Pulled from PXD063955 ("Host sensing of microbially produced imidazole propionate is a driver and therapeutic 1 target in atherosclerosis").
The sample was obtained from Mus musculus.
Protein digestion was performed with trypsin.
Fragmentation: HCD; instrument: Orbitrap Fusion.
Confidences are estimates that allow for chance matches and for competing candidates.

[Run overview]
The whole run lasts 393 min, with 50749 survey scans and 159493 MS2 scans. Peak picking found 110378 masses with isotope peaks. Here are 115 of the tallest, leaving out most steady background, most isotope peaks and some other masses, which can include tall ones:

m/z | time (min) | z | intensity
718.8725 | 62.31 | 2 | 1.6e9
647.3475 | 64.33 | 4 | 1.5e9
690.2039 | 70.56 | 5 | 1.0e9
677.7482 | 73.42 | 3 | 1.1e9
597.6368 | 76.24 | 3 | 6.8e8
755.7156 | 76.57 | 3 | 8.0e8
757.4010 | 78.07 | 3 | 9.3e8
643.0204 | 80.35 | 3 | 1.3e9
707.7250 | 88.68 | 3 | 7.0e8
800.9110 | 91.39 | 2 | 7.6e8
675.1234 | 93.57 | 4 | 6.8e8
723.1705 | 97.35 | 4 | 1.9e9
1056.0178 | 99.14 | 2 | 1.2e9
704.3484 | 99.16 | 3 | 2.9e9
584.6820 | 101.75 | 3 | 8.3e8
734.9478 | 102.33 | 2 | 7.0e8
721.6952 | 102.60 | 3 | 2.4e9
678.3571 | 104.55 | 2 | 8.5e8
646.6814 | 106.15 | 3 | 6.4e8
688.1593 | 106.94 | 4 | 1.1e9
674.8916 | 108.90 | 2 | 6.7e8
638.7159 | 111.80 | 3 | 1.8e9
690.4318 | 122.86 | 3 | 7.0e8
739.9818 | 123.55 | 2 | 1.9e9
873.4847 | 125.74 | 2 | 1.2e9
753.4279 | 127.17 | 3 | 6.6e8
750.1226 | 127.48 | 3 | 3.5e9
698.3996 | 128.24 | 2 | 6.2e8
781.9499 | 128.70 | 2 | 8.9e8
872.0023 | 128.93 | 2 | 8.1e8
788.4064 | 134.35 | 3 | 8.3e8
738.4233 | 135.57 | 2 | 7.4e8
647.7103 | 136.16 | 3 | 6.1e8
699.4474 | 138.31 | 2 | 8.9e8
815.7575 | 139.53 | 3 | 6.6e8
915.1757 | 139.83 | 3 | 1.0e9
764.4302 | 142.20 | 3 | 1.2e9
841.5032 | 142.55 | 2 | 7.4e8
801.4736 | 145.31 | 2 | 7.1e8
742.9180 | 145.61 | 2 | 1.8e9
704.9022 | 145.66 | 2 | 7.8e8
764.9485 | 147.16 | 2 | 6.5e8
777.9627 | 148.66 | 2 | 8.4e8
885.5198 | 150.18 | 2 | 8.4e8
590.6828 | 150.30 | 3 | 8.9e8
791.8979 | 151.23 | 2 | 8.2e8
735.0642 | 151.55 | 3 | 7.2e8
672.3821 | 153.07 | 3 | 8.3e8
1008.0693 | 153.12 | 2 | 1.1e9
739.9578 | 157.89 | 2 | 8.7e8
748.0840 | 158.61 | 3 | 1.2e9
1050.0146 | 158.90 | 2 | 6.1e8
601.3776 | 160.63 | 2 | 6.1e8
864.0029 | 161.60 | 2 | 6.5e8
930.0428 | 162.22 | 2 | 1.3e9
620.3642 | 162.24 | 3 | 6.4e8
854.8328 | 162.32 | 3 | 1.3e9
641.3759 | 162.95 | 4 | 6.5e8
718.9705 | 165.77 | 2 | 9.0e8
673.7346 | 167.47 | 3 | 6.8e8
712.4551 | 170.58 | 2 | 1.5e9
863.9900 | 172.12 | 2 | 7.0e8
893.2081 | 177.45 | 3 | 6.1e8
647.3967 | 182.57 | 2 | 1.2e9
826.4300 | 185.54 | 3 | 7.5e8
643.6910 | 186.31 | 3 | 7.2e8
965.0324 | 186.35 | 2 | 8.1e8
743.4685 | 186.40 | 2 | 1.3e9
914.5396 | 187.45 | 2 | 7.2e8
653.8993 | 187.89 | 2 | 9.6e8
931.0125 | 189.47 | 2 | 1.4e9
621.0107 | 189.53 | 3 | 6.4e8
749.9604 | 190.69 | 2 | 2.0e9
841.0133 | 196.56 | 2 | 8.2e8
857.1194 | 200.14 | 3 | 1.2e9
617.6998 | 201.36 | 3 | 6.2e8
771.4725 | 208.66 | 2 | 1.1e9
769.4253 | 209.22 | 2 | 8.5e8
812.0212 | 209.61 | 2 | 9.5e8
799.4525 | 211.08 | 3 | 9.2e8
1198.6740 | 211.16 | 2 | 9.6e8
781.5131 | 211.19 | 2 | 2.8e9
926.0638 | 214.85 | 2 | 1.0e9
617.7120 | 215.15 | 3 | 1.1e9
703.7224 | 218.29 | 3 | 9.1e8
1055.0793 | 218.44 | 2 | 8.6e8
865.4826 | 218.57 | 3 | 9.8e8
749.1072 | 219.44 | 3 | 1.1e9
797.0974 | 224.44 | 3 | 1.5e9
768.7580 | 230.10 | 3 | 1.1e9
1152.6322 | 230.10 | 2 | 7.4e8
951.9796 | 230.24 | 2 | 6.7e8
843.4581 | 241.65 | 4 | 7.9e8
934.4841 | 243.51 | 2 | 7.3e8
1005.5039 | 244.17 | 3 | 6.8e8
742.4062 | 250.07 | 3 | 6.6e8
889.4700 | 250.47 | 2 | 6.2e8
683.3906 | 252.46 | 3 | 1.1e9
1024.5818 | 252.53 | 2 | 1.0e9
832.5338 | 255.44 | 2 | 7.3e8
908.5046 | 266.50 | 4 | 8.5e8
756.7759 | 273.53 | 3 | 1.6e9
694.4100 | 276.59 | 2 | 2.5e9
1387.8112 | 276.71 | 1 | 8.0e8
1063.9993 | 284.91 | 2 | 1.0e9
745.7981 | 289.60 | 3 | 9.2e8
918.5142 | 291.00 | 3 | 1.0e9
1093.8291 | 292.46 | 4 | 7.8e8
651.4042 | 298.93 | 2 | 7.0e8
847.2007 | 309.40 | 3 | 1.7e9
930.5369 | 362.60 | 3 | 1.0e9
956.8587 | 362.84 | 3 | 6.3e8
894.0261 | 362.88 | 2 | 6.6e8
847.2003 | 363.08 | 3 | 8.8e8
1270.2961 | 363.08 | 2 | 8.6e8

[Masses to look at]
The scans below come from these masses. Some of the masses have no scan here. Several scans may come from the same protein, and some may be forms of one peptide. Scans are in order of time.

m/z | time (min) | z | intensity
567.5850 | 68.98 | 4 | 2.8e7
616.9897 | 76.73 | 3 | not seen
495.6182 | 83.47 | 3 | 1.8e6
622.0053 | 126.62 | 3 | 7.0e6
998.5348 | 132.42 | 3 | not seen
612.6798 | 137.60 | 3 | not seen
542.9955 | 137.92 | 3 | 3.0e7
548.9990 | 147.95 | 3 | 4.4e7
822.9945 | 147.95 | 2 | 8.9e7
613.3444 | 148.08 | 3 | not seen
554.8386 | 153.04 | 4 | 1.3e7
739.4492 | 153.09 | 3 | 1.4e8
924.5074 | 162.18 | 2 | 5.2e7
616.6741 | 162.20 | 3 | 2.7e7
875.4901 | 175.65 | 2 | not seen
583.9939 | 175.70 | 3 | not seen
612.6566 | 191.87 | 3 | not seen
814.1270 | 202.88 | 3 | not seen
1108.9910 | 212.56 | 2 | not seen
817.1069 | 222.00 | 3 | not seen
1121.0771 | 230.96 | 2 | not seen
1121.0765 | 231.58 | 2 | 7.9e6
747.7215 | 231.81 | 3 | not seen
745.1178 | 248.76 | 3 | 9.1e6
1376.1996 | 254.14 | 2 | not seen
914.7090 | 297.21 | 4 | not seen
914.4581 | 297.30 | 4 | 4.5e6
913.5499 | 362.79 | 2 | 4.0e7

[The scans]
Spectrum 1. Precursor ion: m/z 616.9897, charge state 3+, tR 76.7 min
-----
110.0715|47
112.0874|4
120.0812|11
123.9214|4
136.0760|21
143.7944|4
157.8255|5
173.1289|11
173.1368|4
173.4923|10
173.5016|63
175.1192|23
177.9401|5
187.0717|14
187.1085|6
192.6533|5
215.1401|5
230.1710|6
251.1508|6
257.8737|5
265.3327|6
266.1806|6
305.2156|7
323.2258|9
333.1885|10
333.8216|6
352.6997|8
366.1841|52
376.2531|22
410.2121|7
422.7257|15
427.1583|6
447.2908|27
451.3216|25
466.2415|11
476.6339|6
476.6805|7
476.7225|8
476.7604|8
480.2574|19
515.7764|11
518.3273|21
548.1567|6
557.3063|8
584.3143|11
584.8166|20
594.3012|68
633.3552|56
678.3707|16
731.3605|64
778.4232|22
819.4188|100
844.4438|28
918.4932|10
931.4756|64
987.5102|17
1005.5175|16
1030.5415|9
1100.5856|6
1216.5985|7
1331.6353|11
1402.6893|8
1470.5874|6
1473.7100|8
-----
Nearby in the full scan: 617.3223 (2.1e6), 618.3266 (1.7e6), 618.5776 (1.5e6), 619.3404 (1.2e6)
Assignment: [TMTpro]-AAADADVSLHNFSAR (0.99)
Protein: Proteasome assembly chaperone 4 (Psmg4, P0C7N9)
What each peak is: 110.0715 -> immonium H, 112.0874 -> immonium R-NH3, 120.0812 -> immonium F, 175.1192 -> y1, 187.0717 -> internal-AD, 187.1085 -> internal-VS, 251.1508 -> internal-LH, 305.2156 -> cleaved tag, 333.1885 -> y3, 366.1841 -> y6^2+, 376.2531 -> b1, 422.7257 -> y7^2+, 447.2908 -> b2, 466.2415 -> y8^2+, 480.2574 -> y4, 515.7764 -> y9^2+, 518.3273 -> b3, 594.3012 -> y5, 633.3552 -> b4, 731.3605 -> y6, 819.4188 -> b6, 844.4438 -> y7, 918.4932 -> b7, 931.4756 -> y8, 987.5102 -> b8-H2O, 1005.5175 -> b8, 1030.5415 -> y9, 1100.5856 -> b9-H2O, 1216.5985 -> y11, 1331.6353 -> y12, 1473.7100 -> y14

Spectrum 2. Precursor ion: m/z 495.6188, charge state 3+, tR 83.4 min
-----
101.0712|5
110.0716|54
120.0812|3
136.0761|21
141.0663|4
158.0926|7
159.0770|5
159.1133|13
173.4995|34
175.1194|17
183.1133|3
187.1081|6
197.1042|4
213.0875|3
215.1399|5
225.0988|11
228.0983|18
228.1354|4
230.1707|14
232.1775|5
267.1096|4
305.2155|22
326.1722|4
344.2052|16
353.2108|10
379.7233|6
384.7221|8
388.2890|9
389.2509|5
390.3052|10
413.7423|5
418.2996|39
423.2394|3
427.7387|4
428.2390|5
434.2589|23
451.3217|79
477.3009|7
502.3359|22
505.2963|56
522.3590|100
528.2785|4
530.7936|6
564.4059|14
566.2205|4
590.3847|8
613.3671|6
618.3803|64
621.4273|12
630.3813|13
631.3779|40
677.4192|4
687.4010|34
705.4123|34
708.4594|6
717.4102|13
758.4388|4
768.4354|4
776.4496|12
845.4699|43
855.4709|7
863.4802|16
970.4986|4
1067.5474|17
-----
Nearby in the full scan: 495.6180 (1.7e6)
Assignment: [TMTpro]-IPDSHEITLR (0.99)
Protein: WD repeat-containing protein 70 (Wdr70, Q3TWF6)
What each peak is: 110.0716 -> immonium H, 158.0926 -> y1-NH3, 175.1194 -> y1, 305.2155 -> cleaved tag, 384.7221 -> y6^2+, 389.2509 -> y3, 390.3052 -> a1, 418.2996 -> b1, 427.7387 -> b5^2+, 428.2390 -> y7^2+, 502.3359 -> y4, 566.2205 -> internal-PDSHE, 613.3671 -> y5-H2O, 630.3813 -> b3, 631.3779 -> y5, 717.4102 -> b4, 768.4354 -> y6, 855.4709 -> y7, 970.4986 -> y8, 1067.5474 -> y9

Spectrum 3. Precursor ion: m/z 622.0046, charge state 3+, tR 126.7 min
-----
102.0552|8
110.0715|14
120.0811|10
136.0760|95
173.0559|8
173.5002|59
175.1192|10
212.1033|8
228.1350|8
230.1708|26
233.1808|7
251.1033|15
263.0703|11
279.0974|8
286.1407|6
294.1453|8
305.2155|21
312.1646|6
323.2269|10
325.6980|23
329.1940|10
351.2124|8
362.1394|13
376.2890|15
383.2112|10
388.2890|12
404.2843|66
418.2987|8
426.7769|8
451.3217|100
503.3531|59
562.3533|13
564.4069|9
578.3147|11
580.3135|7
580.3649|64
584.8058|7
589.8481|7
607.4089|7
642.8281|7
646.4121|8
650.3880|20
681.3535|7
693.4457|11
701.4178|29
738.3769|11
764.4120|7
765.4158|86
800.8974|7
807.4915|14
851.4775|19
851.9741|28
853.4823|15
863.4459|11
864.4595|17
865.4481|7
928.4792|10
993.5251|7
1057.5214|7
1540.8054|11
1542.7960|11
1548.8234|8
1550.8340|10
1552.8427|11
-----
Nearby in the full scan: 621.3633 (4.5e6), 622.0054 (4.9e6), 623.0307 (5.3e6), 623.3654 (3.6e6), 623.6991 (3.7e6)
Assignment: [TMTpro]-VVM[Oxidation]DYENLEK[TMTpro] (0.99)
Protein: Purine nucleoside phosphorylase (Pnp, P23492)
What each peak is: 102.0552 -> immonium E, 136.0760 -> immonium Y, 228.1350 -> internal-NL, 251.1033 -> internal-DY-CO, 263.0703 -> internal-M[Oxidation]D, 279.0974 -> internal-DY, 305.2155 -> cleaved tag, 362.1394 -> internal-VM[Oxidation]D, 376.2890 -> a1, 404.2843 -> b1, 451.3217 -> y1, 503.3531 -> b2, 562.3533 -> y2-H2O, 580.3649 -> y2, 650.3880 -> b3, 693.4457 -> y3, 701.4178 -> b4-CH4SO, 765.4158 -> b4, 807.4915 -> y4, 928.4792 -> b5, 993.5251 -> b6-CH4SO, 1057.5214 -> b6

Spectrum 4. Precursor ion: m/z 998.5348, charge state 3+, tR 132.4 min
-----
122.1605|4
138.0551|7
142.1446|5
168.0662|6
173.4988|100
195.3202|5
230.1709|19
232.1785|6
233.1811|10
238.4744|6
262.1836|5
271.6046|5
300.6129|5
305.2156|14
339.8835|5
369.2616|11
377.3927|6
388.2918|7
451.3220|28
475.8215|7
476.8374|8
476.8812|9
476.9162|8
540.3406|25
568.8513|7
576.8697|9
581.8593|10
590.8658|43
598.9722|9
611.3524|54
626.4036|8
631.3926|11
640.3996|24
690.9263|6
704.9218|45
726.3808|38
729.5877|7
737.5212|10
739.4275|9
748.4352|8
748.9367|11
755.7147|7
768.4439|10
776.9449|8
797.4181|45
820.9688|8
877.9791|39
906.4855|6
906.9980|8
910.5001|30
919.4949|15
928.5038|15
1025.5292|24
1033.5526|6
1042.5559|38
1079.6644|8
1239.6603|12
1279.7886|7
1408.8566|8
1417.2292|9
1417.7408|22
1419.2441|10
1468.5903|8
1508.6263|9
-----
Assignment: [TMTpro]-K[TMTpro]VNETVESGSDTLDLADC[Carbamidomethyl]K[TMTpro] (0.99)
Protein: Leucine-rich repeat-containing protein 20 (Lrrc20, Q8CI70)
What each peak is: 305.2156 -> cleaved tag, 369.2616 -> b1^2+, 451.3220 -> y1, 475.8215 -> b3^2+, 540.3406 -> b4^2+, 581.8593 -> b5-H2O^2+, 590.8658 -> b5^2+, 611.3524 -> y2, 631.3926 -> b6-H2O^2+, 640.3996 -> b6^2+, 704.9218 -> b7^2+, 726.3808 -> y3, 737.5212 -> b1, 739.4275 -> b8-H2O^2+, 748.4352 -> b8^2+, 748.9367 -> b8^2+ M+1, 776.9449 -> b9^2+, 797.4181 -> y4, 877.9791 -> b11^2+, 910.5001 -> y5, 919.4949 -> b12-H2O^2+, 928.5038 -> b12^2+, 1025.5292 -> y6, 1033.5526 -> b14-H2O^2+, 1042.5559 -> b14^2+, 1079.6644 -> b4, 1239.6603 -> y8, 1279.7886 -> b6

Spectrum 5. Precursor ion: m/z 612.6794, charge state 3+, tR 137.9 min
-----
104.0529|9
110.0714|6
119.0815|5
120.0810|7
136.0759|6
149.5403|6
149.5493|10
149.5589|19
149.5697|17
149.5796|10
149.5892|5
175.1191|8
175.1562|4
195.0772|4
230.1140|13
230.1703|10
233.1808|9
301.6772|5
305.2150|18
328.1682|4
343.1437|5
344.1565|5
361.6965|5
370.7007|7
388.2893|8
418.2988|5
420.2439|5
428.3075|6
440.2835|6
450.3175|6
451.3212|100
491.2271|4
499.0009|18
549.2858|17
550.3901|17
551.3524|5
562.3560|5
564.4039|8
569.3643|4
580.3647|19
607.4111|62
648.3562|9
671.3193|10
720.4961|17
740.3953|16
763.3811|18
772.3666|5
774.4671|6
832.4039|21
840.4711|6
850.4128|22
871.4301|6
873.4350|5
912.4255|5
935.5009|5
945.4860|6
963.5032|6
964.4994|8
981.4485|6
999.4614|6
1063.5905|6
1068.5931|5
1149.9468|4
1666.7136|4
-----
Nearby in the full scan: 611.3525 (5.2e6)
Assignment: TQNPMVTGTSVLGVK[TMTpro] (0.99)
Protein: Proteasome subunit beta type-4 (Psmb4, P99026)
What each peak is: 104.0529 -> immonium M, 230.1140 -> b2, 305.2150 -> cleaved tag, 328.1682 -> internal-PMV, 343.1437 -> internal-NPM, 344.1565 -> b3, 451.3212 -> y1, 550.3901 -> y2, 607.4111 -> y3, 671.3193 -> b6, 720.4961 -> y4, 772.3666 -> b7, 912.4255 -> b9-H2O, 999.4614 -> b10-H2O

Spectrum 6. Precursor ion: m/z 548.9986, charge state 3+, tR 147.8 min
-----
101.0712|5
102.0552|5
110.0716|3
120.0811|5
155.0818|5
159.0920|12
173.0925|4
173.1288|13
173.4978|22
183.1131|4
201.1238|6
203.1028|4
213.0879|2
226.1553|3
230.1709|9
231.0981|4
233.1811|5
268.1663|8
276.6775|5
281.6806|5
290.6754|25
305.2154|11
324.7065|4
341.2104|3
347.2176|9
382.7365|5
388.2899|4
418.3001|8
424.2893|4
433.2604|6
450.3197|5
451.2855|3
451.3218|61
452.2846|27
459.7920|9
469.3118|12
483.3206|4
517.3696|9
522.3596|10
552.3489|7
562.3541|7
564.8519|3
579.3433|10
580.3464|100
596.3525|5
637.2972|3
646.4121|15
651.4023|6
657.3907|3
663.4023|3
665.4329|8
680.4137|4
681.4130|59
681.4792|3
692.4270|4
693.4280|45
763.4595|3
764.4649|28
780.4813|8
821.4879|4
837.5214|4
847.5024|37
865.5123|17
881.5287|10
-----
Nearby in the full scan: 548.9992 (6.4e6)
Assignment: [TMTpro]-FQIATVTEK[TMTpro] (0.99)
Protein: Proteasome subunit beta type-4 (Psmb4, P99026)
What each peak is: 101.0712 -> immonium Q, 102.0552 -> immonium E, 120.0811 -> immonium F, 155.0818 -> internal-AT-H2O, 173.0925 -> internal-AT, 173.1288 -> internal-TV-CO, 183.1131 -> internal-TV-H2O, 201.1238 -> internal-TV, 203.1028 -> internal-TE-CO, 213.0879 -> internal-TE-H2O, 231.0981 -> internal-TE, 281.6806 -> y2-H2O^2+, 305.2154 -> cleaved tag, 341.2104 -> y3^2+, 424.2893 -> a1, 451.3218 -> y1, 452.2846 -> b1, 552.3489 -> a2, 562.3541 -> y2-H2O, 580.3464 -> b2, 663.4023 -> y3-H2O, 665.4329 -> a3, 681.4130 -> y3, 693.4280 -> b3, 763.4595 -> y4-NH3, 764.4649 -> b4, 780.4813 -> y4, 837.5214 -> a5, 847.5024 -> b5-H2O, 865.5123 -> b5, 881.5287 -> y5

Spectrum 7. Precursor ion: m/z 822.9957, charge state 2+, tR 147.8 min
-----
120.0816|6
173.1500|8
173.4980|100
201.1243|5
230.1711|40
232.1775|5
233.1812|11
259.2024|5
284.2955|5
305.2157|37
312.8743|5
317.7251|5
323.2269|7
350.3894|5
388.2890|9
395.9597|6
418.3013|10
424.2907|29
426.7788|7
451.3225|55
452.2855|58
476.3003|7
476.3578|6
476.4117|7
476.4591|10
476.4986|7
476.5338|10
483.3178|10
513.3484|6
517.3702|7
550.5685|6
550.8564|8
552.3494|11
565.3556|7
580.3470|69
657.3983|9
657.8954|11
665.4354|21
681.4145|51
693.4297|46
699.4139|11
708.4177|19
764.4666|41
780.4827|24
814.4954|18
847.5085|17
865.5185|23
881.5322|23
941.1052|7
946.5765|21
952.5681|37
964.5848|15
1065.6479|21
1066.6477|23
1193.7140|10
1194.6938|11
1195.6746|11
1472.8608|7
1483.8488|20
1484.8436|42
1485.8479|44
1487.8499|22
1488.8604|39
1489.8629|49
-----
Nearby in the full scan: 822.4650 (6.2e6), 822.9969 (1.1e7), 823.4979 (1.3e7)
The same neutral mass as scan 6, in a different charge state and at about the same time. The peaks in common include that scan's b2, b3, b4, b5, y1, y3, y4 and y5.
Assignment: [TMTpro]-FQIATVTEK[TMTpro] (0.99)
Protein: Proteasome subunit beta type-4 (Psmb4, P99026)
What each peak is: 120.0816 -> immonium F, 201.1243 -> internal-TV, 305.2157 -> cleaved tag, 424.2907 -> a1, 451.3225 -> y1, 452.2855 -> b1, 552.3494 -> a2, 580.3470 -> b2, 665.4354 -> a3, 681.4145 -> y3, 693.4297 -> b3, 764.4666 -> b4, 780.4827 -> y4, 847.5085 -> b5-H2O, 865.5185 -> b5, 881.5322 -> y5, 946.5765 -> b6-H2O, 952.5681 -> y6, 964.5848 -> b6, 1065.6479 -> y7, 1066.6477 -> y7 M+1, 1193.7140 -> y8

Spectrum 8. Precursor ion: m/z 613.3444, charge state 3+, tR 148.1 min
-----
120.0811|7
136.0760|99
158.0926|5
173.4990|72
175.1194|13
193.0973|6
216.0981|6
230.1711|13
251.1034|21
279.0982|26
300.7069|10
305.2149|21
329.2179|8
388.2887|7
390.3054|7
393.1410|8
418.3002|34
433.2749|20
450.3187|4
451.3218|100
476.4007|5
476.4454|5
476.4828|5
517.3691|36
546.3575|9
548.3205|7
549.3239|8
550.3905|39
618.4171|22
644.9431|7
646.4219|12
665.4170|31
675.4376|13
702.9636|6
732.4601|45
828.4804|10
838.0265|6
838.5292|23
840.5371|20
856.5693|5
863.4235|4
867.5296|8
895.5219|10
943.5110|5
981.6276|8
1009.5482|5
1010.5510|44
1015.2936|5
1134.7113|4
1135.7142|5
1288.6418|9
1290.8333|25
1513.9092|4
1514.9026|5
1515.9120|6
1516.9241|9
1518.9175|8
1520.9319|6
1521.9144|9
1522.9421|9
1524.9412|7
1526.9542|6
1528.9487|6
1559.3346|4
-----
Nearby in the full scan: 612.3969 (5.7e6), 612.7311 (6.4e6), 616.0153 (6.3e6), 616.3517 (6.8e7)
Assignment: [TMTpro]-LVTGGYDYDVK[TMTpro] (0.99)
Protein: WD repeat-containing protein 70 (Wdr70, Q3TWF6)
What each peak is: 136.0760 -> immonium Y, 216.0981 -> internal-TGG, 251.1034 -> internal-YD-CO, 279.0982 -> internal-YD, 305.2149 -> cleaved tag, 390.3054 -> a1, 393.1410 -> internal-GGYD, 418.3002 -> b1, 451.3218 -> y1, 517.3691 -> b2, 550.3905 -> y2, 618.4171 -> b3, 665.4170 -> y3, 675.4376 -> b4, 732.4601 -> b5, 828.4804 -> y4, 867.5296 -> a6, 895.5219 -> b6, 943.5110 -> y5, 1010.5510 -> b7, 1288.6418 -> b9

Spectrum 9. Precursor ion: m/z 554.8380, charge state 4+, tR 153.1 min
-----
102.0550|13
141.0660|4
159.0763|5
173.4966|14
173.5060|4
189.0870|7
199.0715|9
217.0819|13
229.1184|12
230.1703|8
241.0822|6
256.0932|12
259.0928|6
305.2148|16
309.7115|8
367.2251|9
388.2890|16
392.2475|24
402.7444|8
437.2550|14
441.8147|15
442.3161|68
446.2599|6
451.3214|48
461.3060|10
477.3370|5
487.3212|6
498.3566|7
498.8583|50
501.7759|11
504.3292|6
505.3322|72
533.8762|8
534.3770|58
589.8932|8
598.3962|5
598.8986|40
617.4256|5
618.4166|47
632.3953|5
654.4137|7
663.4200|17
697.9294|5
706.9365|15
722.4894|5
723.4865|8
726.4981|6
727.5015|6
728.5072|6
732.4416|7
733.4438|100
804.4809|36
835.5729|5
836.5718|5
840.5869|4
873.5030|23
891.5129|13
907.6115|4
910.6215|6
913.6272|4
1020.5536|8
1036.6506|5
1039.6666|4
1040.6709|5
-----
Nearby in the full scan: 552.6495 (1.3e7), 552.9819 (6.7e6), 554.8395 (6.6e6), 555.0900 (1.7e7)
Assignment: [TMTpro]-SLLDASEEAIK[TMTpro]K[TMTpro] (0.99)
Protein: Vinculin (Vcl, Q64727)
What each peak is: 102.0550 -> immonium E, 141.0660 -> internal-AS-H2O, 159.0763 -> internal-AS, 189.0870 -> internal-SE-CO, 199.0715 -> internal-SE-H2O, 217.0819 -> internal-SE, 229.1184 -> internal-LD, 241.0822 -> internal-EE-H2O, 259.0928 -> internal-EE, 305.2148 -> cleaved tag, 392.2475 -> b1, 442.3161 -> y2^2+, 451.3214 -> y1, 477.3370 -> a2, 487.3212 -> b2-H2O, 498.8583 -> y3^2+, 505.3322 -> b2, 534.3770 -> y4^2+, 589.8932 -> y5-H2O^2+, 598.8986 -> y5^2+, 618.4166 -> b3, 654.4137 -> y6-H2O^2+, 663.4200 -> y6^2+, 697.9294 -> y7-H2O^2+, 706.9365 -> y7^2+, 733.4438 -> b4, 804.4809 -> b5, 873.5030 -> b6-H2O, 891.5129 -> b6, 1020.5536 -> b7

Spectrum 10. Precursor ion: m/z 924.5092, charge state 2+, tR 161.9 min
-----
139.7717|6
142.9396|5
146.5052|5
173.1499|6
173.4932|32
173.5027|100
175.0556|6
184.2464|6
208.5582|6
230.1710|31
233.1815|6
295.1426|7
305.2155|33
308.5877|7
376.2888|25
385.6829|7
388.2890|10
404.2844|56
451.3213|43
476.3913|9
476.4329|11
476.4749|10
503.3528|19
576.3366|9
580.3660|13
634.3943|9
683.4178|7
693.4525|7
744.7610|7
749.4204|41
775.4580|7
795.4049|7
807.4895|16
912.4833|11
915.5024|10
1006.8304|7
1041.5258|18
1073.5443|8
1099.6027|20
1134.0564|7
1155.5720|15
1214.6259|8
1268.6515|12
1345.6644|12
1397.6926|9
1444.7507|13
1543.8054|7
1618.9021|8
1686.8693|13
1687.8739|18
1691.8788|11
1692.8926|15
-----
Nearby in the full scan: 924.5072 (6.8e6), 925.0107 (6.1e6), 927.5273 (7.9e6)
Relative to scan 3, this peptide measures about 15.99 Da lighter. Shared peaks include that scan's b1, b2, y1, y2, y3 and y4. Moved by the same mass: that scan's b3 to 634.3943, b4 to 749.4204, b5 to 912.4833, b6 to 1041.5258.
Assignment: [TMTpro]-VVMDYENLEK[TMTpro] (0.99)
Protein: Purine nucleoside phosphorylase (Pnp, P23492)
What each peak is: 305.2155 -> cleaved tag, 376.2888 -> a1, 404.2844 -> b1, 451.3213 -> y1, 503.3528 -> b2, 580.3660 -> y2, 634.3943 -> b3, 693.4525 -> y3, 749.4204 -> b4, 807.4895 -> y4, 912.4833 -> b5, 915.5024 -> precursor-H2O^2+, 1041.5258 -> b6, 1099.6027 -> y6, 1155.5720 -> b7, 1214.6259 -> y7, 1268.6515 -> b8, 1345.6644 -> y8, 1397.6926 -> b9, 1444.7507 -> y9

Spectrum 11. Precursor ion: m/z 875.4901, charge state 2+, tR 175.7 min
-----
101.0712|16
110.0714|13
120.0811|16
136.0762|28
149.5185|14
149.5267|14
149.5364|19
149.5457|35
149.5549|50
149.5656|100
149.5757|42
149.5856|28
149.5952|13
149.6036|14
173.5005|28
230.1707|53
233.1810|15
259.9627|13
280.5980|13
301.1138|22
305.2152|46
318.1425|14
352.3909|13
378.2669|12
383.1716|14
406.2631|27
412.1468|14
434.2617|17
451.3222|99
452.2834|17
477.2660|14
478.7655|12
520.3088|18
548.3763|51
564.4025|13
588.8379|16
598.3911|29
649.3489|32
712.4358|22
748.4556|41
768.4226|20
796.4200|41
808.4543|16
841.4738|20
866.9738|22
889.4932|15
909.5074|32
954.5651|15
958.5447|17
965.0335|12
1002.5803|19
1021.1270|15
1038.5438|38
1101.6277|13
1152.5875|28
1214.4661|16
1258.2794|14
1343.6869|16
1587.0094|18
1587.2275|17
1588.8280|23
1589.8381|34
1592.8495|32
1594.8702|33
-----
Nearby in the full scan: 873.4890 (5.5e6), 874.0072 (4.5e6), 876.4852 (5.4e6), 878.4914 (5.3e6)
Assignment: [TMTpro]-TNEFLENFK[TMTpro] (0.99)
Protein: Protein NipSnap homolog 3B (Nipsnap3b, Q9CQE1)
What each peak is: 120.0811 -> immonium F, 305.2152 -> cleaved tag, 378.2669 -> a1, 406.2631 -> b1, 451.3222 -> y1, 520.3088 -> b2, 598.3911 -> y2, 649.3489 -> b3, 712.4358 -> y3, 768.4226 -> a4, 796.4200 -> b4, 841.4738 -> y4, 866.9738 -> precursor-NH3^2+, 909.5074 -> b5, 954.5651 -> y5, 1038.5438 -> b6, 1101.6277 -> y6, 1152.5875 -> b7

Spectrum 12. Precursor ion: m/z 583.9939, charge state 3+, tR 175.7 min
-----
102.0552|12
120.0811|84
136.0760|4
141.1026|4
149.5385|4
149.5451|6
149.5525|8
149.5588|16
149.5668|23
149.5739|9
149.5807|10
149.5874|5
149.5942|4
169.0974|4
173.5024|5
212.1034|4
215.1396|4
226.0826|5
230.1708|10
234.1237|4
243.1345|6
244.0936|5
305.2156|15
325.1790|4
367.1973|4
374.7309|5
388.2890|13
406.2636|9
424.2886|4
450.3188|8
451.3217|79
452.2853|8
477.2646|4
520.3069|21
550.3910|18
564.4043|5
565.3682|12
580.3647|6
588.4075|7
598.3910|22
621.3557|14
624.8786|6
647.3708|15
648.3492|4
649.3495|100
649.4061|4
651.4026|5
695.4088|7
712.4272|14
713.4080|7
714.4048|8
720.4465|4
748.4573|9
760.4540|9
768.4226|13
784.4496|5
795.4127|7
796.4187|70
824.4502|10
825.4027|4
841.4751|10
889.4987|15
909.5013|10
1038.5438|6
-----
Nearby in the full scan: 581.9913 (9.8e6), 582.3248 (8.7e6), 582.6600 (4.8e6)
The same neutral mass as scan 11, at another charge and at about the same time. Shared peaks include scan 11's b3, b4, b5, b6, y1, y2, y3 and y4.
Assignment: [TMTpro]-TNEFLENFK[TMTpro] (0.99)
Protein: Protein NipSnap homolog 3B (Nipsnap3b, Q9CQE1)
What each peak is: 102.0552 -> immonium E, 120.0811 -> immonium F, 215.1396 -> internal-LE-CO, 226.0826 -> internal-NE-H2O, 243.1345 -> internal-LE, 244.0936 -> internal-NE, 305.2156 -> cleaved tag, 406.2636 -> b1, 451.3217 -> y1, 520.3069 -> b2, 598.3910 -> y2, 621.3557 -> a3, 649.3495 -> b3, 695.4088 -> y3-NH3, 712.4272 -> y3, 768.4226 -> a4, 796.4187 -> b4, 824.4502 -> y4-NH3, 841.4751 -> y4, 909.5013 -> b5, 1038.5438 -> b6

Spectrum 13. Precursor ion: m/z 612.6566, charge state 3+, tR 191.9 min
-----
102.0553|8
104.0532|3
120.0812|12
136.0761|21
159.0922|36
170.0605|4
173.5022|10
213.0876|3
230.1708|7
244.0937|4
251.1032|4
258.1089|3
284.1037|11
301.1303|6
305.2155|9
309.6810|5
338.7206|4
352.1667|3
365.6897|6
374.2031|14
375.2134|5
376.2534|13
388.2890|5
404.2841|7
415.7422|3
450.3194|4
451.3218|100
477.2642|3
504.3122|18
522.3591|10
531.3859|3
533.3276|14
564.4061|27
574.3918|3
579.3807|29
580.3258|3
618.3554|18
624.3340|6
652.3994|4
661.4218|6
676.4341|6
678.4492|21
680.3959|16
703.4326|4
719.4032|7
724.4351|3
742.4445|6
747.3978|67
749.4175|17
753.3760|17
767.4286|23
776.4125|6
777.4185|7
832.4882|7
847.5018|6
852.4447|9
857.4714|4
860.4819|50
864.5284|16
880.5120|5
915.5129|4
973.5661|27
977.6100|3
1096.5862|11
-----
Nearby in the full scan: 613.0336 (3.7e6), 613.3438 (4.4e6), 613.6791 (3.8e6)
Assignment: [TMTpro]-DGFEVMEC[Carbamidomethyl]IK[TMTpro] (0.99)
Protein: WD repeat-containing protein 70 (Wdr70, Q3TWF6)
What each peak is: 102.0553 -> immonium E, 104.0532 -> immonium M, 120.0812 -> immonium F, 305.2155 -> cleaved tag, 451.3218 -> y1, 477.2642 -> b2, 564.4061 -> y2, 624.3340 -> b3, 724.4351 -> y3, 753.3760 -> b4, 852.4447 -> b5
Likely interfering peptide: [TMTpro]-VEFSLTDYGAK[TMTpro]/3 at m/z 613.34, with 522.3591 -> y2, 533.3276 -> b2, 579.3807 -> y3, 680.3959 -> b3, 742.4445 -> y4, 767.4286 -> b4, 857.4714 -> y5, 880.5120 -> b5, 1096.5862 -> b7

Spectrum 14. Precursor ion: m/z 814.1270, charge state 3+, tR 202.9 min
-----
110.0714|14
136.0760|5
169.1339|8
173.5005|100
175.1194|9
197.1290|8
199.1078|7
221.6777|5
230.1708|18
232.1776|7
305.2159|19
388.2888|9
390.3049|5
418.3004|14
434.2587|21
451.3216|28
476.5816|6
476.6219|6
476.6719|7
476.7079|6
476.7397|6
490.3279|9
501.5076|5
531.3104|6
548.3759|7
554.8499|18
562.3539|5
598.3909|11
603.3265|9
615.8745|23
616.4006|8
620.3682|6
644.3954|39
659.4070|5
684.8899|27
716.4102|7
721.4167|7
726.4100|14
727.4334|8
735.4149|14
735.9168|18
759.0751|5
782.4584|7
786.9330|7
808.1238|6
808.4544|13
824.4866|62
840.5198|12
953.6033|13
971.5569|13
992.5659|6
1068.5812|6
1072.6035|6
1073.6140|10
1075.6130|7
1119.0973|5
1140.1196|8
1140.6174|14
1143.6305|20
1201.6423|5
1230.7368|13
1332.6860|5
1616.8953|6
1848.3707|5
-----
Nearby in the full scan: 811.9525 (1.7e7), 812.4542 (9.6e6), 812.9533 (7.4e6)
Assignment: [TMTpro]-IK[TMTpro]EEMETFPEK[TMTpro]F (0.99)
Protein: Proteasome assembly chaperone 4 (Psmg4, P0C7N9)
What each peak is: 305.2159 -> cleaved tag, 390.3049 -> a1, 418.3004 -> b1, 490.3279 -> b3^2+, 554.8499 -> b4^2+, 598.3909 -> y2, 620.3682 -> b5^2+, 659.4070 -> internal-PEK[TMTpro], 684.8899 -> b6^2+, 726.4100 -> b7-H2O^2+, 727.4334 -> y3, 735.4149 -> b7^2+, 735.9168 -> b7^2+ M+1, 808.1238 -> precursor-H2O^3+, 808.4544 -> precursor-NH3^3+, 824.4866 -> y4, 971.5569 -> y5, 1072.6035 -> y6, 1201.6423 -> y7, 1332.6860 -> y8, 1616.8953 -> b8

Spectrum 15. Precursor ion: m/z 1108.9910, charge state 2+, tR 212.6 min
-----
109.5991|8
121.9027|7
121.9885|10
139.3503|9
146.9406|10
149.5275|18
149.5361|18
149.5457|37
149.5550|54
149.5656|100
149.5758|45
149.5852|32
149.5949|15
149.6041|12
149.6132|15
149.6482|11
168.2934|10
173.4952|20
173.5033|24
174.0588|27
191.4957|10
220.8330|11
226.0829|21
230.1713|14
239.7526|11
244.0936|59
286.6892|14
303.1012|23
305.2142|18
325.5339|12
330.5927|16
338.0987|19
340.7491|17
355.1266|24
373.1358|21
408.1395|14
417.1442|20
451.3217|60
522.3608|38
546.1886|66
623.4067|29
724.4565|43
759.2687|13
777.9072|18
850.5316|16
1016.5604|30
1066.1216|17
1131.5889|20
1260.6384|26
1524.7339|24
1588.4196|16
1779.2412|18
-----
Assignment: [Acetyl]-MENEFTYEDYETTAK[TMTpro] (0.90)
Protein: Purine nucleoside phosphorylase (Pnp, P23492)
What each peak is: 174.0588 -> b1, 303.1012 -> b2, 305.2142 -> cleaved tag, 355.1266 -> internal-ENE-H2O, 373.1358 -> internal-ENE, 408.1395 -> internal-YED, 417.1442 -> b3, 451.3217 -> y1, 522.3608 -> y2, 546.1886 -> b4, 623.4067 -> y3, 724.4565 -> y4, 1016.5604 -> y6, 1131.5889 -> y7, 1260.6384 -> y8, 1524.7339 -> y10

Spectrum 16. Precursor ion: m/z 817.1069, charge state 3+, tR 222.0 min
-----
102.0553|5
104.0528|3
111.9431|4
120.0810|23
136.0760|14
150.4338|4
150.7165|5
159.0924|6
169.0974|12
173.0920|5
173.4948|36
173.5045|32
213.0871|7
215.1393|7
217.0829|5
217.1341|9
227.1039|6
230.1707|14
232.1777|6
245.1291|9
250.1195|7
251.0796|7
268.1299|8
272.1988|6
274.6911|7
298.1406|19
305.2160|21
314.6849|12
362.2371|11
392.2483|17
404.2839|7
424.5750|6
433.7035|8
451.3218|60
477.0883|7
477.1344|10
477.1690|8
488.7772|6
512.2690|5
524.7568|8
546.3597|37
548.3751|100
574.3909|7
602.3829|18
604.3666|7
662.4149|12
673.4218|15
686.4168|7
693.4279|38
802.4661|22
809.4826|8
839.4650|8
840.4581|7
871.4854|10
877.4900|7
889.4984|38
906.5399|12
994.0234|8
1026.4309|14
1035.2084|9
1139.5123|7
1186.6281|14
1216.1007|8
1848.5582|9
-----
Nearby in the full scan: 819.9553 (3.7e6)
Assignment: [TMTpro]-SPIAESPAELEDPFNPK[TMTpro] (0.99)
Protein: Probable ATP-dependent RNA helicase DDX28 (Ddx28, Q9CWT6)
What each peak is: 102.0553 -> immonium E, 120.0810 -> immonium F, 169.0974 -> internal-PA, 213.0871 -> internal-DP, 217.0829 -> internal-ES, 217.1341 -> internal-PF-CO, 245.1291 -> internal-PF, 274.6911 -> y2^2+, 298.1406 -> internal-PAE, 305.2160 -> cleaved tag, 392.2483 -> b1, 451.3218 -> y1, 548.3751 -> y2, 574.3909 -> a3, 602.3829 -> b3, 662.4149 -> y3, 673.4218 -> b4, 802.4661 -> b5, 809.4826 -> y4, 871.4854 -> b6-H2O, 889.4984 -> b6, 906.5399 -> y5, 1186.6281 -> b9

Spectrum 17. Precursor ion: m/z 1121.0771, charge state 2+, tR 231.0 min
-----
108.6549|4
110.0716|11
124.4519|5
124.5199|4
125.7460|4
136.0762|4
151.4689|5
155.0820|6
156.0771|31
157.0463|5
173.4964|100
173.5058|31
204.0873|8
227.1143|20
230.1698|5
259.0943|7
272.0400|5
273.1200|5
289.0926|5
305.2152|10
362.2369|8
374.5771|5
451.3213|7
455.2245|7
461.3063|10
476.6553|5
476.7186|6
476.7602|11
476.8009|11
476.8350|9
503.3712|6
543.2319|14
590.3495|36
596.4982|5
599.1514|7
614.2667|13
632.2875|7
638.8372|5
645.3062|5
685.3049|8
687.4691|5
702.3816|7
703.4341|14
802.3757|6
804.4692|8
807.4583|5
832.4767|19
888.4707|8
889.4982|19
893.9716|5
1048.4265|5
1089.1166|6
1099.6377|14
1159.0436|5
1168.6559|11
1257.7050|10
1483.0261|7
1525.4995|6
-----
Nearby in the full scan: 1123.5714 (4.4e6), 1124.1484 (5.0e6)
Assignment: [TMTpro]-GVEIEGPLSAQTNWDIAH (0.99)
Protein: Proteasome subunit beta type-4 (Psmb4, P99026)
What each peak is: 110.0716 -> immonium H, 156.0771 -> y1, 227.1143 -> y2, 305.2152 -> cleaved tag, 362.2369 -> b1, 455.2245 -> y4, 461.3063 -> b2, 590.3495 -> b3, 703.4341 -> b4, 832.4767 -> b5, 889.4982 -> b6, 1099.6377 -> b8, 1168.6559 -> b9-H2O, 1257.7050 -> b10

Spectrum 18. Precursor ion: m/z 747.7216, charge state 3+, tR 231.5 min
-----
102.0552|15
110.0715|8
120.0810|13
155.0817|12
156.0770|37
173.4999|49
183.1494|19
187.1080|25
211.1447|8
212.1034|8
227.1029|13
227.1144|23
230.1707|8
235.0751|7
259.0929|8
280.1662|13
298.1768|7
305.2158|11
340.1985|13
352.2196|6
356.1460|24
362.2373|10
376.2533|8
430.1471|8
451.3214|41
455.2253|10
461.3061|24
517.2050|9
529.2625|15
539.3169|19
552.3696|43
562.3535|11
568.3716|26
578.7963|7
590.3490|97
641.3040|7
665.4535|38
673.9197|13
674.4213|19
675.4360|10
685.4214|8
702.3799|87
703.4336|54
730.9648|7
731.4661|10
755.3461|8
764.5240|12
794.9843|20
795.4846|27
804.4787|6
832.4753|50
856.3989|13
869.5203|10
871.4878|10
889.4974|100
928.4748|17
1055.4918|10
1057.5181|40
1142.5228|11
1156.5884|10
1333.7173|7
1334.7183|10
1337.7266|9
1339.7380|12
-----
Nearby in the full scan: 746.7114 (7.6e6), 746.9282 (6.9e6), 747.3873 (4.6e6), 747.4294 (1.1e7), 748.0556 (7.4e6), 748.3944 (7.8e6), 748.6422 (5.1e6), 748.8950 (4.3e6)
Same neutral mass as scan 17, at another charge. Recurring here: scan 17's b2, b3, b4, b5, b6, y1, y2 and y4.
Assignment: [TMTpro]-GVEIEGPLSAQTNWDIAH (0.99)
Protein: Proteasome subunit beta type-4 (Psmb4, P99026)
What each peak is: 102.0552 -> immonium E, 110.0715 -> immonium H, 156.0770 -> y1, 227.1144 -> y2, 280.1662 -> internal-PLS-H2O, 298.1768 -> internal-PLS, 305.2158 -> cleaved tag, 340.1985 -> y3, 362.2373 -> b1, 455.2253 -> y4, 461.3061 -> b2, 517.2050 -> internal-TNWD, 562.3535 -> a3, 590.3490 -> b3, 641.3040 -> y5, 675.4360 -> a4, 685.4214 -> b4-H2O, 703.4336 -> b4, 755.3461 -> y6, 804.4787 -> a5, 832.4753 -> b5, 856.3989 -> y7, 871.4878 -> b6-H2O, 889.4974 -> b6, 1055.4918 -> y9, 1142.5228 -> y10

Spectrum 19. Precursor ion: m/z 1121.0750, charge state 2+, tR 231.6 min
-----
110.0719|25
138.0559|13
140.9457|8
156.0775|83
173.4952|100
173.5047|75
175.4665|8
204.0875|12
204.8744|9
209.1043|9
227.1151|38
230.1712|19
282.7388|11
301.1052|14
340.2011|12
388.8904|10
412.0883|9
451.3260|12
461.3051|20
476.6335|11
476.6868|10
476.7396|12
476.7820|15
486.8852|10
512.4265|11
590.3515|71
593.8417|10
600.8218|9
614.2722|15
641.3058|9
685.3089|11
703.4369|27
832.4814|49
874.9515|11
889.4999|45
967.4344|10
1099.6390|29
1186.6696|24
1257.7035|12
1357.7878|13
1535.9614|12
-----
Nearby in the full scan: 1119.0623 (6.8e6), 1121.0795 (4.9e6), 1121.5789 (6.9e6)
The same precursor as scan 17. Shared peaks include that scan's b3, b4, b5, b6, b8, b10, y1 and y2.
Assignment: [TMTpro]-GVEIEGPLSAQTNWDIAH (0.99)
Protein: Proteasome subunit beta type-4 (Psmb4, P99026)
What each peak is: 110.0719 -> immonium H, 156.0775 -> y1, 209.1043 -> y2-H2O, 227.1151 -> y2, 340.2011 -> y3, 461.3051 -> b2, 590.3515 -> b3, 641.3058 -> y5, 703.4369 -> b4, 832.4814 -> b5, 889.4999 -> b6, 967.4344 -> y8-NH3, 1099.6390 -> b8, 1186.6696 -> b9, 1257.7035 -> b10

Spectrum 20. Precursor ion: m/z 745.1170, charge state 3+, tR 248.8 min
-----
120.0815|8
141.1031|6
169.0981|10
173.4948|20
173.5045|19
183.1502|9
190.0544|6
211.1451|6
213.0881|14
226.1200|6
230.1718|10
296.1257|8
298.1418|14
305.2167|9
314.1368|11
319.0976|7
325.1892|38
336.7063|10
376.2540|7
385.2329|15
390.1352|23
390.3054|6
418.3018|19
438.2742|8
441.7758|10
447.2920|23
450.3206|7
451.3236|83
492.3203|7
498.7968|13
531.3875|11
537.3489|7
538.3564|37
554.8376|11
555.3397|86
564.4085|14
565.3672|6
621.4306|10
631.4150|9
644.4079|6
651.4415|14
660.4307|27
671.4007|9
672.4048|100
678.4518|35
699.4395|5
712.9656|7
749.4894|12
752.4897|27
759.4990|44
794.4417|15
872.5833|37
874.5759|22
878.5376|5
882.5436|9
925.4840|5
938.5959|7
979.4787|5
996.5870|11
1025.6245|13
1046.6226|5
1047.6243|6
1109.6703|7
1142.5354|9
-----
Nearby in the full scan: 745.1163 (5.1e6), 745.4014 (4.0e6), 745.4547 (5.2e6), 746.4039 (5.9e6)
Assignment: [TMTpro]-AAPQPLNLVSSVTLSK[TMTpro] (0.99)
Protein: Forkhead box protein P1 (Foxp1, P58462)
What each peak is: 305.2167 -> cleaved tag, 325.1892 -> internal-PLN, 376.2540 -> b1, 438.2742 -> internal-PLNL, 447.2920 -> b2, 451.3236 -> y1, 538.3564 -> y2, 644.4079 -> a4, 651.4415 -> y3, 672.4048 -> b4, 752.4897 -> y4, 882.5436 -> b6, 938.5959 -> y6, 996.5870 -> b7, 1025.6245 -> y7, 1109.6703 -> b8

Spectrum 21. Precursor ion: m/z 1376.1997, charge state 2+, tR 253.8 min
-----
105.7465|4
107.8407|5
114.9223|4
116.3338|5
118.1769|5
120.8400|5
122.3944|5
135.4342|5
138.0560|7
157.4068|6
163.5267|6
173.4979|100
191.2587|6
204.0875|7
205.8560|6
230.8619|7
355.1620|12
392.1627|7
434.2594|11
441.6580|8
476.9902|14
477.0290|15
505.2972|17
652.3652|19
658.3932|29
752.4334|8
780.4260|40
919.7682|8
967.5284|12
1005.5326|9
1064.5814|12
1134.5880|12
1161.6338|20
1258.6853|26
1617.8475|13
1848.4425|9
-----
Assignment: [TMTpro]-EAFQPQEPDFPPPPPDLEQLR (0.99)
Protein: Vinculin (Vcl, Q64727)
What each peak is: 355.1620 -> internal-PQE, 434.2594 -> b1, 505.2972 -> b2, 652.3652 -> b3, 658.3932 -> y5, 752.4334 -> a4, 780.4260 -> b4, 967.5284 -> y8, 1005.5326 -> b6, 1064.5814 -> y9, 1134.5880 -> b7, 1161.6338 -> y10, 1258.6853 -> y11, 1617.8475 -> y14

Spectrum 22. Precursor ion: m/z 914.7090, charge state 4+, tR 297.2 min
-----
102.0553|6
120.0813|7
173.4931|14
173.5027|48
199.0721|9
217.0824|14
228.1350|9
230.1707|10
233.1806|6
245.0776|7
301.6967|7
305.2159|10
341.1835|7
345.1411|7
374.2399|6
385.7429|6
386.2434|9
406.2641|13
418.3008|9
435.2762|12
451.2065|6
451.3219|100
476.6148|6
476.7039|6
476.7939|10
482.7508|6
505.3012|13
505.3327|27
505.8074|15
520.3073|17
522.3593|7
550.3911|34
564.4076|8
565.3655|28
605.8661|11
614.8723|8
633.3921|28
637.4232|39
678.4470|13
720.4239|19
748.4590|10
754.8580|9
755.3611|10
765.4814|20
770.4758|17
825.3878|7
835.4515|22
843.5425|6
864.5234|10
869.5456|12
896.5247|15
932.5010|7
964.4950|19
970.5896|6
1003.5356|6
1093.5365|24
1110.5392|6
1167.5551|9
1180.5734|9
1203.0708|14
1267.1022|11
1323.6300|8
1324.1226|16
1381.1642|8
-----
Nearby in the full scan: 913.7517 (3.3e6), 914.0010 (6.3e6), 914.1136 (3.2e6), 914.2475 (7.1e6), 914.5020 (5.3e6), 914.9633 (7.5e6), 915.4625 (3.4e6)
Assignment: [TMTpro]-TNISDEESEQATEMLVHN[Deamidated]AQNLMQSVK[TMTpro] (0.55); or [TMTpro]-TNISDEESEQ[Deamidated]ATEMLVHNAQNLMQSVK[TMTpro] (0.15); or [TMTpro]-TNISDEESEQATEMLVHNAQNLMQSVK[TMTpro] picked at isotope +1 (0.10); or other (0.20)
Protein: Vinculin (Vcl, Q64727), if the peptide is right
What each peak is (top candidate): 102.0553 -> immonium E, 199.0721 -> internal-ES-H2O, 217.0824 -> internal-ES, 228.1350 -> internal-NI, 245.0776 -> internal-DE, 305.2159 -> cleaved tag, 345.1411 -> internal-SEQ, 374.2399 -> y4-H2O^2+, 406.2641 -> b1, 451.3219 -> y1, 520.3073 -> b2, 550.3911 -> y2, 633.3921 -> b3, 637.4232 -> y3, 720.4239 -> b4, 748.4590 -> y4-NH3, 765.4814 -> y4, 835.4515 -> b5, 896.5247 -> y5, 964.4950 -> b6, 1093.5365 -> b7, 1167.5551 -> b18^2+, 1180.5734 -> b8, 1203.0708 -> b19^2+, 1267.1022 -> b20^2+, 1324.1226 -> b21^2+

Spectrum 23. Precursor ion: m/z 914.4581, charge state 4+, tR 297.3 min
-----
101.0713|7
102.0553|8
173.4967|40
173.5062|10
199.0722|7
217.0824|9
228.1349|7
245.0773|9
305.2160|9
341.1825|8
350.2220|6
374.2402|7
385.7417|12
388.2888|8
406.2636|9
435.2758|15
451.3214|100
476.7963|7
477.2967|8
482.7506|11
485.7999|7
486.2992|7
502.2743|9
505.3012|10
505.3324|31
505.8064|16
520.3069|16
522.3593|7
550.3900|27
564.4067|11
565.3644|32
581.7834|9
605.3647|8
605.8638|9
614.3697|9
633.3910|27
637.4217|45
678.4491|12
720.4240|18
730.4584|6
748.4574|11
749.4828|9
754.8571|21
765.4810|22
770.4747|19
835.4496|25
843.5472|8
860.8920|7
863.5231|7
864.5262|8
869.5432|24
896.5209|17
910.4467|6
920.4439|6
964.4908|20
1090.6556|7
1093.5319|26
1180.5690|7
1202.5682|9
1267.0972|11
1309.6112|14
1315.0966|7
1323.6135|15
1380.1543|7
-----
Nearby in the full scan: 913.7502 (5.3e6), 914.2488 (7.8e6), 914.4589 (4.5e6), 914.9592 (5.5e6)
Assignment: [TMTpro]-TNISDEESEQATEMLVHNAQNLMQSVK[TMTpro] (0.99)
Protein: Vinculin (Vcl, Q64727)
What each peak is: 101.0713 -> immonium Q, 102.0553 -> immonium E, 199.0722 -> internal-ES-H2O, 217.0824 -> internal-ES, 228.1349 -> internal-NI, 245.0773 -> internal-DE, 305.2160 -> cleaved tag, 350.2220 -> internal-LVH, 374.2402 -> y4-H2O^2+, 406.2636 -> b1, 451.3214 -> y1, 505.3012 -> y6^2+, 520.3069 -> b2, 550.3900 -> y2, 633.3910 -> b3, 637.4217 -> y3, 720.4240 -> b4, 748.4574 -> y4-NH3, 765.4810 -> y4, 835.4496 -> b5, 896.5209 -> y5, 964.4908 -> b6, 1093.5319 -> b7, 1180.5690 -> b8, 1202.5682 -> b19^2+, 1309.6112 -> b9, 1315.0966 -> b21-NH3^2+, 1323.6135 -> b21^2+, 1380.1543 -> b22^2+
Likely interfering peptide: [TMTpro]-TVPPAVTGVTFLSGGQSEEEASINLNAINK[TMTpro]/4 at m/z 913.75, with 505.3324 -> b2, 565.3644 -> y2, 678.4491 -> y3, 749.4828 -> y4, 770.4747 -> b5, 863.5231 -> y5, 869.5432 -> b6, 1090.6556 -> y7

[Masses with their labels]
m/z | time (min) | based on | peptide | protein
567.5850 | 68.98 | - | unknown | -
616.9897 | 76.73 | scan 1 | [TMTpro]-AAADADVSLHNFSAR | Psmg4
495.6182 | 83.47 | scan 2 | [TMTpro]-IPDSHEITLR | Wdr70
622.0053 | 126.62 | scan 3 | [TMTpro]-VVM[Oxidation]DYENLEK[TMTpro] | Pnp
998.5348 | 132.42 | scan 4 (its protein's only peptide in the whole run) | [TMTpro]-K[TMTpro]VNETVESGSDTLDLADC[Carbamidomethyl]K[TMTpro] | Lrrc20 (rests on one peptide)
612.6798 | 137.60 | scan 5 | TQNPMVTGTSVLGVK[TMTpro] | Psmb4
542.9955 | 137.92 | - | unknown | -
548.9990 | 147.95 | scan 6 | [TMTpro]-FQIATVTEK[TMTpro] | Psmb4
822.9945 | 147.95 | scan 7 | [TMTpro]-FQIATVTEK[TMTpro] | Psmb4
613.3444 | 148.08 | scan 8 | [TMTpro]-LVTGGYDYDVK[TMTpro] | Wdr70
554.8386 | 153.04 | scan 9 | [TMTpro]-SLLDASEEAIK[TMTpro]K[TMTpro] | Vcl
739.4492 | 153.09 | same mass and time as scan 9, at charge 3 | [TMTpro]-SLLDASEEAIK[TMTpro]K[TMTpro] | Vcl
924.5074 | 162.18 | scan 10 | [TMTpro]-VVMDYENLEK[TMTpro] | Pnp
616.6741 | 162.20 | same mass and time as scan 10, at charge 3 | [TMTpro]-VVMDYENLEK[TMTpro] | Pnp
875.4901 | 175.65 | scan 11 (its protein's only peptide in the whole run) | [TMTpro]-TNEFLENFK[TMTpro] | Nipsnap3b (rests on one peptide)
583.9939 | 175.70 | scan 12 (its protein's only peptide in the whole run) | [TMTpro]-TNEFLENFK[TMTpro] | Nipsnap3b (rests on one peptide)
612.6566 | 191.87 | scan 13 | [TMTpro]-DGFEVMEC[Carbamidomethyl]IK[TMTpro] | Wdr70
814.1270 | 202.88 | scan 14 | [TMTpro]-IK[TMTpro]EEMETFPEK[TMTpro]F | Psmg4
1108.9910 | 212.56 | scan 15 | [Acetyl]-MENEFTYEDYETTAK[TMTpro] | Pnp
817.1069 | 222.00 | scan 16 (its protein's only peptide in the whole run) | [TMTpro]-SPIAESPAELEDPFNPK[TMTpro] | Ddx28 (rests on one peptide)
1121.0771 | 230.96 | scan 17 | [TMTpro]-GVEIEGPLSAQTNWDIAH | Psmb4
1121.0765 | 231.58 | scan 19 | [TMTpro]-GVEIEGPLSAQTNWDIAH | Psmb4
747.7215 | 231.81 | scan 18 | [TMTpro]-GVEIEGPLSAQTNWDIAH | Psmb4
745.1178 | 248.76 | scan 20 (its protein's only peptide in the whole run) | [TMTpro]-AAPQPLNLVSSVTLSK[TMTpro] | Foxp1 (rests on one peptide)
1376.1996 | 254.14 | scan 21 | [TMTpro]-EAFQPQEPDFPPPPPDLEQLR | Vcl
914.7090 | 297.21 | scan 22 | [TMTpro]-TNISDEESEQATEMLVHN[Deamidated]AQNLMQSVK[TMTpro] (uncertain) | Vcl, if the peptide is right
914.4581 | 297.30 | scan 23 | [TMTpro]-TNISDEESEQATEMLVHNAQNLMQSVK[TMTpro] | Vcl
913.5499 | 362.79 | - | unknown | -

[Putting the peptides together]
- Scans 1 and 14: 2 peptides of Proteasome assembly chaperone 4 (Psmg4, P0C7N9). These scans cover residues 6-20 and 112-123 of its 123 residues.
- Scans 2, 8 and 13: 3 peptides of WD repeat-containing protein 70 (Wdr70, Q3TWF6). These scans cover residues 173-182, 200-210 and 262-271 of its 657 residues.
- Scans 3, 10 and 15: 2 peptides of Purine nucleoside phosphorylase (Pnp, P23492). These scans cover residues 1-15 and 245-254 of its 289 residues.
- Scans 5, 6, 7, 17, 18 and 19: 3 peptides of Proteasome subunit beta type-4 (Psmb4, P99026). These scans cover residues 46-60 and 232-258 of its 264 residues.
- Scans 9, 21 and 23: 3 peptides of Vinculin (Vcl, Q64727). These scans cover residues 721-732, 833-853 and 1009-1035 of its 1066 residues. Scan 22 may belong here too.